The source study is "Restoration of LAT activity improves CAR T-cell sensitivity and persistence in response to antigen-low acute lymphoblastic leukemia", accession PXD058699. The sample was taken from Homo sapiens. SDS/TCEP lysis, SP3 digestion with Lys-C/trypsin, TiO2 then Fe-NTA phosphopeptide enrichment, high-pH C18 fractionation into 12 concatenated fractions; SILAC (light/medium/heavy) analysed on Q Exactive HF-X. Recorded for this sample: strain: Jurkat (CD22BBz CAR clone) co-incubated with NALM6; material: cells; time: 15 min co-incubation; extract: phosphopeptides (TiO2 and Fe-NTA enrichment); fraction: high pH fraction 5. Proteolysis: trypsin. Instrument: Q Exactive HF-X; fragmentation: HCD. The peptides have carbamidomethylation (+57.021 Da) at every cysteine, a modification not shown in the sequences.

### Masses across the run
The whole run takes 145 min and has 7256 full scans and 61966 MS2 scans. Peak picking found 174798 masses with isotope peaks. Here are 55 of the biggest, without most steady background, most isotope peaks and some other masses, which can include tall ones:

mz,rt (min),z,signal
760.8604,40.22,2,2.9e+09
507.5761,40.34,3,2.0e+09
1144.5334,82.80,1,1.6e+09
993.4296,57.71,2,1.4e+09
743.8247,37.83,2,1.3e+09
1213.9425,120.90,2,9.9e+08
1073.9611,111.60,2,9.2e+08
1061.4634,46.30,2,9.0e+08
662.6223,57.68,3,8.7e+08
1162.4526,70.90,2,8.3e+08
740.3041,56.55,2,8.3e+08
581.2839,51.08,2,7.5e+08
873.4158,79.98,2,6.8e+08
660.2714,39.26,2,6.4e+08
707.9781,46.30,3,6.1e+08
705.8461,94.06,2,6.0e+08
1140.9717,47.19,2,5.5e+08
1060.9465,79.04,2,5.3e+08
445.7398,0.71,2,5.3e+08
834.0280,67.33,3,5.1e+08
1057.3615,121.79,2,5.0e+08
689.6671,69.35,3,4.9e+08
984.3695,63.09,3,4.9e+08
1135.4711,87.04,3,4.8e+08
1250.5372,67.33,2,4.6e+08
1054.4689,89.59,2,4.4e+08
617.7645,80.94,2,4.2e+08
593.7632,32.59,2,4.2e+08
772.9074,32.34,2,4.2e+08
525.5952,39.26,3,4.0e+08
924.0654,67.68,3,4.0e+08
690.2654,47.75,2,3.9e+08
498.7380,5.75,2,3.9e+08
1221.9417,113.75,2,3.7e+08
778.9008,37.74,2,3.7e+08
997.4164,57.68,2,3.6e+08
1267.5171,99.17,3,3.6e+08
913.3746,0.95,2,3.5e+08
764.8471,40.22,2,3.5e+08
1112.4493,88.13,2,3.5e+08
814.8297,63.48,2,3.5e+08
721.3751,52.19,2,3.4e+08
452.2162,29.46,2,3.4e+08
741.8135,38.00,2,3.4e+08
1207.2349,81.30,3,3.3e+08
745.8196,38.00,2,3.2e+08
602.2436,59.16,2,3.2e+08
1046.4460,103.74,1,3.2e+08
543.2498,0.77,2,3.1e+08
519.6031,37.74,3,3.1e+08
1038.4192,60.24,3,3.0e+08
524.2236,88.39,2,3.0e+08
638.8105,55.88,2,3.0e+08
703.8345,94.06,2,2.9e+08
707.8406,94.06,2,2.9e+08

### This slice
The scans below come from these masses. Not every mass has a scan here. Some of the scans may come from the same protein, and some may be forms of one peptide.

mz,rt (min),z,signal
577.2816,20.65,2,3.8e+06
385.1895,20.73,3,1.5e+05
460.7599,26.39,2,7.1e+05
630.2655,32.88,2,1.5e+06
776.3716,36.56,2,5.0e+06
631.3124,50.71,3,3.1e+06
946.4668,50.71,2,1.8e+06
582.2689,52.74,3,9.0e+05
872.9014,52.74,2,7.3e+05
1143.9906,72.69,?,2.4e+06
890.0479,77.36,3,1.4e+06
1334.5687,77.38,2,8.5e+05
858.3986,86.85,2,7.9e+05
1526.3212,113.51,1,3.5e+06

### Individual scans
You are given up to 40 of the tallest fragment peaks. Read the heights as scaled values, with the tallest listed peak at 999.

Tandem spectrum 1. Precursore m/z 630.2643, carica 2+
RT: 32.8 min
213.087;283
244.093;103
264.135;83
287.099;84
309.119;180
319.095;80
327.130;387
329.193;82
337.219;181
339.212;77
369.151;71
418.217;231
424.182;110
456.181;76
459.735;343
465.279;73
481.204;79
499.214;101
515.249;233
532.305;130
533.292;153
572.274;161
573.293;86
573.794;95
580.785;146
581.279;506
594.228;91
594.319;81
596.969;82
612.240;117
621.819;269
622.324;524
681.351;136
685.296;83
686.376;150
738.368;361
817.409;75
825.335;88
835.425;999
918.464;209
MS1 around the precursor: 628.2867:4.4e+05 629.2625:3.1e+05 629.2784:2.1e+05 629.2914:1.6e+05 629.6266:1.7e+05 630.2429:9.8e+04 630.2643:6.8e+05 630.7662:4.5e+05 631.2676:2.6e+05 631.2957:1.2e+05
Top hit: GGET(+79.97)PGSEQWK(+4.03)
Assignment confidence: confident, 99%
Next best: none
Identified fragments: b3 244.093 | b4-H3PO4 327.130 | y2 337.219 | y7 2+ 418.217 | b5-H3PO4 424.182 | y8-H3PO4 2+ 459.735 | y3 465.279 | b6-H3PO4 481.204 | internal PGSEQ 499.214 | prec-H3PO4 2+ 581.279 | y4 594.319 | y5 681.351 | internal PGSEQW 685.296 | y6 738.368 | y7-H2O 817.409 | b9-H3PO4 825.335 | y7 835.425 | y8-H3PO4 918.464

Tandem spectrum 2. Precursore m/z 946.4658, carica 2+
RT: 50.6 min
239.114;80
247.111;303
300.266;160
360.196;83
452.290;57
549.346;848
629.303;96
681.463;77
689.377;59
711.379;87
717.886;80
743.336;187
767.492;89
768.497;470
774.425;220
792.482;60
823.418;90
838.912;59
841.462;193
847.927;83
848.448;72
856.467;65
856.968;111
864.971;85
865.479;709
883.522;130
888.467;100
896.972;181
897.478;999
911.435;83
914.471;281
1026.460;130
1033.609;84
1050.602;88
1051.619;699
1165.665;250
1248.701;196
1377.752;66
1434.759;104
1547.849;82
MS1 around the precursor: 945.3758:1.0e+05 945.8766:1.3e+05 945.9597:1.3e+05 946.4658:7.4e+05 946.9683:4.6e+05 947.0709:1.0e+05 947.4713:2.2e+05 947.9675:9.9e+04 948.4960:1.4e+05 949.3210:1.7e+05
Top hit: VM(+15.99)LGET(+79.97)NPADSK(+4.03)PGTIR(+6.02)
Assignment confidence: confident, 99%
Next best: none
Identified fragments: b2 247.111 | b3 360.196 | y4 452.290 | y5 549.346 | b6-H3PO4 629.303 | y6 681.463 | y13-H3PO4 2+ 689.377 | y14-H3PO4 2+ 717.886 | b7-H3PO4 743.336 | y7 768.497 | y15-H3PO4 2+ 774.425 | y15 2+ 823.418 | y16-H3PO4 2+ 847.927 | y8 883.522 | prec-H3PO4 2+ 897.478 | b9-H3PO4 911.435 | prec-CH4SO 2+ 914.471 | b10-H3PO4 1026.460 | y10-H2O 1033.609 | y10 1051.619 | y11 1165.665 | y12-H3PO4 1248.701 | y13-H3PO4 1377.752 | y14-H3PO4 1434.759 | y15-H3PO4 1547.849

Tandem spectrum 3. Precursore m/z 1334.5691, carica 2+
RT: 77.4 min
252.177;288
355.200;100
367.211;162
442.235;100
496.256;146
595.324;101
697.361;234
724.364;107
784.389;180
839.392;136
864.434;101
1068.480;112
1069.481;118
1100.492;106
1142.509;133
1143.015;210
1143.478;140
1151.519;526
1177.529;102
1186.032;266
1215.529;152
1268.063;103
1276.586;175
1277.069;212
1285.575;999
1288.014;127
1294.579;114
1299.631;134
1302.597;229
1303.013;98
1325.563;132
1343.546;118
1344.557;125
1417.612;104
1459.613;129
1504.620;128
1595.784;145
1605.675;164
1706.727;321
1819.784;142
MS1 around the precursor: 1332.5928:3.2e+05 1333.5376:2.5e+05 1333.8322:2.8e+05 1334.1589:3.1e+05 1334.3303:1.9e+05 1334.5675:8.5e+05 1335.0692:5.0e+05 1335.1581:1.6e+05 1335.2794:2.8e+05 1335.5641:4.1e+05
Top hit: AQS(+79.97)PFTHITTSDSFNDDEVESEK(+4.03)
Assignment confidence: fairly confident, 95%
Next best: none
Identified fragments: y3 367.211 | y4 496.256 | y5 595.324 | y6 724.364 | y7 839.392 | b8-H3PO4 864.434 | y9 1068.480 | y9 13C 1069.481 | y20-H2O 2+ 1142.509 | y20-NH3 2+ 1143.015 | y20 2+ 1151.519 | y21-H3PO4 2+ 1186.032 | y10 1215.529 | prec-H3PO4 2+ 1285.575 | prec-H2O 2+ 1325.563 | y12 1417.612 | y13 1504.620 | y14 1605.675 | y15 1706.727 | y16 1819.784

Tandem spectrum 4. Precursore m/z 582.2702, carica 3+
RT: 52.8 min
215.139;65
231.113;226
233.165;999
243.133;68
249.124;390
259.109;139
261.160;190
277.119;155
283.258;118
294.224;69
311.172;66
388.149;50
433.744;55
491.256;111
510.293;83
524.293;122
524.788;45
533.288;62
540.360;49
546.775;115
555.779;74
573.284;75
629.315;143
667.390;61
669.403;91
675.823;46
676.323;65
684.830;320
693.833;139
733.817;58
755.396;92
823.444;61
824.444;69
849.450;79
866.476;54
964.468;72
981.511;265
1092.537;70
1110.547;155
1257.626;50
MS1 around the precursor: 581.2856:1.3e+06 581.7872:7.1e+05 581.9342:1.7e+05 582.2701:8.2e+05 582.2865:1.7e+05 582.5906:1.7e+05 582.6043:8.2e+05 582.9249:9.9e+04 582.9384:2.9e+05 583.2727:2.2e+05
Top hit: FIEFEDS(+79.97)QEQEK(+4.03)K(+4.03)
Assignment confidence: confident, 99%
Next best: none
Identified fragments: internal IE-CO 215.139 | a2 233.165 | internal IE 243.133 | internal EF-CO 249.124 | internal EF-H2O 259.109 | b2 261.160 | internal EF 277.119 | y2 283.258 | y7-H3PO4 2+ 433.744 | y8-H3PO4 2+ 491.256 | y4 540.360 | y9-H3PO4 2+ 555.779 | y10-H3PO4 2+ 629.315 | y5 669.403 | y11-H3PO4 2+ 693.833 | y11-H2O 2+ 733.817 | y7-H3PO4 866.476 | y7 964.468 | y8-H3PO4 981.511 | y9-H3PO4 1110.547 | y10-H3PO4 1257.626

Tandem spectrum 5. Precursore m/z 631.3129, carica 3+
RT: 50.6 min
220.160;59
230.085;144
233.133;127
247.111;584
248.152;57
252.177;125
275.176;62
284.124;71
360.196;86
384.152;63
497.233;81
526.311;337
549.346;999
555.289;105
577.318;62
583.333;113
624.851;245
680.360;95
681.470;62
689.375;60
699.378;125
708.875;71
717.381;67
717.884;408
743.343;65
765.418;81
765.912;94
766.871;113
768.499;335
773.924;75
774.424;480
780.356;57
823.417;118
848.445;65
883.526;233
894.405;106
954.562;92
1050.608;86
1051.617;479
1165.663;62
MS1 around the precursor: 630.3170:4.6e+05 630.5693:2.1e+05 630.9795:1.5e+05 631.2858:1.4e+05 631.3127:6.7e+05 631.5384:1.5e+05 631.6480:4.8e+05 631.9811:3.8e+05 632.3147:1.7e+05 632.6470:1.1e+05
Same neutral mass as scan 2, in a different charge state and at about the same time. The peaks in common include that scan's b3, y5, y6, y7, y8, y10, y11 and y15 2+.
Top hit: VM(+15.99)LGET(+79.97)NPADSK(+4.03)PGTIR(+6.02)
Assignment confidence: confident, 99%
Next best: none
Identified fragments: internal SK(+4.03) 220.160 | b2 247.111 | y5 2+ 275.176 | internal PAD 284.124 | b3 360.196 | y10 2+ 526.311 | y5 549.346 | y11 2+ 583.333 | y12-H3PO4 2+ 624.851 | y6 681.470 | y13-H3PO4 2+ 689.375 | y14-H3PO4 2+ 717.884 | b7-H3PO4 743.343 | y14 2+ 766.871 | y7 768.499 | y15-H3PO4 2+ 774.424 | y15 2+ 823.417 | y8 883.526 | y9 954.562 | y10 1051.617 | y11 1165.663

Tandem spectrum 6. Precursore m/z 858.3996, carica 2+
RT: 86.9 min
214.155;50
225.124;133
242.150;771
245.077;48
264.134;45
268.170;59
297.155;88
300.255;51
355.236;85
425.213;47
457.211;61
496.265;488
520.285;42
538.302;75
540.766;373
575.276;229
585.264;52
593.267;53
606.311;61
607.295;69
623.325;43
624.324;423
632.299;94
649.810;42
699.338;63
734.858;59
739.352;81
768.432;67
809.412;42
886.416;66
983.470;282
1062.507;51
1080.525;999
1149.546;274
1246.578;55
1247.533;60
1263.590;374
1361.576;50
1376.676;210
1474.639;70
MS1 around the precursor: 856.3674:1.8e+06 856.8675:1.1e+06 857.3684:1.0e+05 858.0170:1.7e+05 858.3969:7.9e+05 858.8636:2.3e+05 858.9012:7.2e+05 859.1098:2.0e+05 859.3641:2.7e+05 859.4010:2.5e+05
Top hit: LQINS(+79.97)PPFDQPMSR(+6.02)
Assignment confidence: confident, 99%
Next best: none
Identified fragments: a2 214.155 | b2-NH3 225.124 | b2 242.150 | y2 268.170 | b3 355.236 | internal PPFD 457.211 | y4 496.265 | b5-H3PO4 538.302 | y9 2+ 540.766 | y10-H3PO4 2+ 575.276 | internal PPFDQ 585.264 | y5-H2O 606.311 | y5-NH3 607.295 | y5 624.324 | y11-H3PO4 2+ 632.299 | y6 739.352 | prec-H3PO4 2+ 809.412 | y7 886.416 | y8 983.470 | y9-H2O 1062.507 | y9 1080.525 | y10-H3PO4 1149.546 | y10 1247.533 | y11-H3PO4 1263.590 | y11 1361.576 | y12-H3PO4 1376.676 | y12 1474.639

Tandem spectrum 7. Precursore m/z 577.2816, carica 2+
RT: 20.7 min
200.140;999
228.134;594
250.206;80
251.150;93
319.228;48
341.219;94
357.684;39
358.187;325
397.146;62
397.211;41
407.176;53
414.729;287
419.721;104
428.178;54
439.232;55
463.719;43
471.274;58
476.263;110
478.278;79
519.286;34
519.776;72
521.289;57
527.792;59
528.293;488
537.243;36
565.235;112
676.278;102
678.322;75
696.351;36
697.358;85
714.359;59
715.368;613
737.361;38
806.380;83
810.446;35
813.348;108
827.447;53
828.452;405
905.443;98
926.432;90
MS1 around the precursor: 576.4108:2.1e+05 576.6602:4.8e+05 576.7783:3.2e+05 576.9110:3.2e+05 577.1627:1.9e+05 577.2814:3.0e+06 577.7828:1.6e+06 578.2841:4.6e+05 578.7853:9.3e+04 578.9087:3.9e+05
Top hit: NIIHGSDS(+79.97)VK(+4.03)
Assignment confidence: fairly confident, 95%
Next best: none
Identified fragments: a2 200.140 | b2 228.134 | y2 250.206 | internal IH 251.150 | y3-H3PO4 319.228 | b3 341.219 | y7-H3PO4 2+ 358.187 | internal HGSD 397.146 | y7 2+ 407.176 | y8-H3PO4 2+ 414.729 | y8 2+ 463.719 | y9-H3PO4 2+ 471.274 | b4 478.278 | y5-H3PO4 521.289 | prec-H3PO4 2+ 528.293 | y6 676.278 | y7-H3PO4 715.368 | b7 737.361 | b8-H3PO4 806.380 | y7 813.348 | y8-H3PO4 828.452 | b9-H3PO4 905.443 | y8 926.432

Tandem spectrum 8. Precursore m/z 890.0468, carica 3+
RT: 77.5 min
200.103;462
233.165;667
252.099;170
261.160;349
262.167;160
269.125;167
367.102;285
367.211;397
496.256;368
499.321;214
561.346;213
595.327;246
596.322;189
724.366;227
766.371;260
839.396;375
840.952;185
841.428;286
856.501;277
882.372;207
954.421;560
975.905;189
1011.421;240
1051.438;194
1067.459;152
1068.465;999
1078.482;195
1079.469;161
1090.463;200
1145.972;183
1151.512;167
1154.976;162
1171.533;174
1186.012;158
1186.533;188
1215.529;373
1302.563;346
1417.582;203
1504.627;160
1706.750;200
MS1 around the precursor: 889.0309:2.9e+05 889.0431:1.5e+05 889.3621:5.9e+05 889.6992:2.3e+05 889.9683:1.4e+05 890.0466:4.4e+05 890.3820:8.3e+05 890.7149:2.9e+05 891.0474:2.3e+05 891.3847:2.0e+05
The same neutral mass as scan 3, at another charge and at about the same time. The peaks in common include that scan's y5, y6, y7, y9, y10, y12, y13 and y20 2+.
Top hit: AQS(+79.97)PFTHITTSDSFNDDEVESEK(+4.03)
Assignment confidence: confident, 98%
Next best: none
Identified fragments: b2 200.103 | y2-H2O 262.167 | b3-H3PO4 269.125 | b3 367.102 | y3 367.211 | y4 496.256 | y5 595.327 | internal PFTHI 596.322 | y6 724.366 | y7 839.396 | y8 954.421 | y9-NH3 1051.438 | y9 1068.465 | y20 2+ 1151.512 | y10 1215.529 | y11 1302.563 | y12 1417.582 | y13 1504.627

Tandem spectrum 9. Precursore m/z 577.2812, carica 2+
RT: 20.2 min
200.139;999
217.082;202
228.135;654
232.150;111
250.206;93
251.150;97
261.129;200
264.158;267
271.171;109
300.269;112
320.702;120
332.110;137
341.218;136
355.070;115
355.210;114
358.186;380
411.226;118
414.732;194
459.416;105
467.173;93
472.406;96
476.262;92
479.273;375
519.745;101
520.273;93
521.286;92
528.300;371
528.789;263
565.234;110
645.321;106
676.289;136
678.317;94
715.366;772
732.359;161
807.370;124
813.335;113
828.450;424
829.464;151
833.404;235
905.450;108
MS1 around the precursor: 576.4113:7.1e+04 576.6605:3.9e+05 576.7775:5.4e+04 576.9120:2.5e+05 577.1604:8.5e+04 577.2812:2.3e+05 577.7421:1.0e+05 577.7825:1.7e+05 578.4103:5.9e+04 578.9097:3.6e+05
Same precursor as scan 7 and at about the same time. A modification may sit on another residue here, which would move the fragments between the two sites. Recurring here: that scan's b2, b3, y2, y6 and y7.
Top hit: NIIHGS(+79.97)DSVK(+4.03)
Assignment confidence: tentative, 50%
Next best: NIIHGSDS(+79.97)VK(+4.03), tentative, 45%
These differ only in where the modification sits.
Identified fragments (first sequence): a2 200.139 | b2 228.135 | y2 250.206 | internal IH 251.150 | b3 341.218 | y7-H3PO4 2+ 358.186 | y8-H3PO4 2+ 414.732 | y5-H3PO4 521.286 | prec-H3PO4 2+ 528.300 | y6 676.289 | y7-H3PO4 715.366 | y7 813.335 | y8-H3PO4 828.450 | b9-H3PO4 905.450

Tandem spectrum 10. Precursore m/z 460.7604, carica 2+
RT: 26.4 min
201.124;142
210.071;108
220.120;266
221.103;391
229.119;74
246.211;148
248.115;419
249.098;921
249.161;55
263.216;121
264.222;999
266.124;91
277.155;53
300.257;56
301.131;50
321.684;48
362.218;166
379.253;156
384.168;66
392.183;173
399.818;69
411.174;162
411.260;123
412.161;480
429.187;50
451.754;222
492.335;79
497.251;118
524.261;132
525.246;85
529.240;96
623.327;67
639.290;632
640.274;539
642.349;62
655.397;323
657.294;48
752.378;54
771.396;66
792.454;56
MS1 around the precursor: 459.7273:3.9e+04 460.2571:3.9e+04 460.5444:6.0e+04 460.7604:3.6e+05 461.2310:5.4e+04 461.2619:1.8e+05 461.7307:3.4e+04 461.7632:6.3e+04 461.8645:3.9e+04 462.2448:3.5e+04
Top hit: QHYIDLK(+4.03)
Assignment confidence: confident, 99%
Next best: none
Identified fragments: internal ID-CO 201.124 | internal ID 229.119 | y2-H2O 246.211 | b2-H2O 248.115 | b2-NH3 249.098 | internal YI-CO 249.161 | y2 264.222 | b2 266.124 | internal YI 277.155 | internal HY 301.131 | y3-NH3 362.218 | y3 379.253 | internal YID 392.183 | b3-H2O 411.174 | b3-NH3 412.161 | b3 429.187 | prec-H2O 2+ 451.754 | y4 492.335 | b4-H2O 524.261 | b4-NH3 525.246 | internal HYID 529.240 | b5-H2O 639.290 | b5-NH3 640.274 | y5 655.397 | b5 657.294 | b6-H2O 752.378 | y6 792.454

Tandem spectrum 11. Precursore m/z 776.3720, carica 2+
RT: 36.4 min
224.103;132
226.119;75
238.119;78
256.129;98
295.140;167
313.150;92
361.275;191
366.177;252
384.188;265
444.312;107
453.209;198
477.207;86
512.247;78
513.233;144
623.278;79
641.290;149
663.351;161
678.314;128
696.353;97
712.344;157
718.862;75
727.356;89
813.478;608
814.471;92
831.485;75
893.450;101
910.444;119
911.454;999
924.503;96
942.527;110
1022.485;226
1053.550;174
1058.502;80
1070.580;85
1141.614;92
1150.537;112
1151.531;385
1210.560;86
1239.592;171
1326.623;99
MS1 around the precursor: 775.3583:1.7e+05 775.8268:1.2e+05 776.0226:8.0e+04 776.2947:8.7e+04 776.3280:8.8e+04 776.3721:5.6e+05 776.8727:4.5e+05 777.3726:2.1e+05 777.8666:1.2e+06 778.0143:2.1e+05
Top hit: AGPSAQEPGSQT(+79.97)PLK(+4.03)
Assignment confidence: fairly confident, 90%
Next best: AGPSAQEPGS(+79.97)QTPLK(+4.03), doubtful, 10%
These differ only in where the modification sits.
Identified fragments (first sequence): b3 226.119 | internal PSA-H2O 238.119 | internal PSA 256.129 | b4-H2O 295.140 | b4 313.150 | y3 361.275 | b5-H2O 366.177 | b5 384.188 | y4-H3PO4 444.312 | b6 512.247 | internal PSAQE 513.233 | b7-H2O 623.278 | b7 641.290 | y13-H3PO4 2+ 663.351 | y13 2+ 712.344 | y8-H3PO4 813.478 | y8-H2O 893.450 | y8 911.454 | y9-H3PO4 942.527 | y9-H2O 1022.485 | y10-H3PO4 1070.580 | y11-H3PO4 1141.614 | y10-H2O 1150.537 | y10-NH3 1151.531 | y11 1239.592 | y12 1326.623

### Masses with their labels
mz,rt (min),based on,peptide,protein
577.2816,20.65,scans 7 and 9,NIIHGSDS(+79.97)VK(+4.03),NME2P1 (or a close relative)
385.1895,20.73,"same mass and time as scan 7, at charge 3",NIIHGSDS(+79.97)VK(+4.03),NME2P1 (or a close relative)
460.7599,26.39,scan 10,QHYIDLK(+4.03),NME2P1 (or a close relative)
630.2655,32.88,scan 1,GGET(+79.97)PGSEQWK(+4.03),SPAG9
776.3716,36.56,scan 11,AGPSAQEPGSQT(+79.97)PLK(+4.03) (site uncertain),SPAG9
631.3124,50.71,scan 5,VM(+15.99)LGET(+79.97)NPADSK(+4.03)PGTIR(+6.02),NME2P1 (or a close relative)
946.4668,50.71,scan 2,VM(+15.99)LGET(+79.97)NPADSK(+4.03)PGTIR(+6.02),NME2P1 (or a close relative)
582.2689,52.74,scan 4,FIEFEDS(+79.97)QEQEK(+4.03)K(+4.03),SPAG9
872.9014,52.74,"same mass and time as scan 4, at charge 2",FIEFEDS(+79.97)QEQEK(+4.03)K(+4.03),SPAG9
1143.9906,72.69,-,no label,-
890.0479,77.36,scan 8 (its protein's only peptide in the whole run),AQS(+79.97)PFTHITTSDSFNDDEVESEK(+4.03),CREB3L2 (rests on one peptide)
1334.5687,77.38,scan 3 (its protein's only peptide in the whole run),AQS(+79.97)PFTHITTSDSFNDDEVESEK(+4.03),CREB3L2 (rests on one peptide)
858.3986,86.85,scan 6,LQINS(+79.97)PPFDQPMSR(+6.02),CDK17
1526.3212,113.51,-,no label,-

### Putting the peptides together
- Scans 1, 4 and 11: 3 peptides of C-Jun-amino-terminal kinase-interacting protein 4 (SPAG9, O60271). These scans cover residues 103-115, 223-233 and 1253-1267 of its 1321 residues.
- Scans 2, 5, 7, 9 and 10: 3 peptides of Putative nucleoside diphosphate kinase (NME2P1, O60361). These scans cover residues 35-41, 74-90 and 100-109 of its 137 residues. Each could also come from a close relative.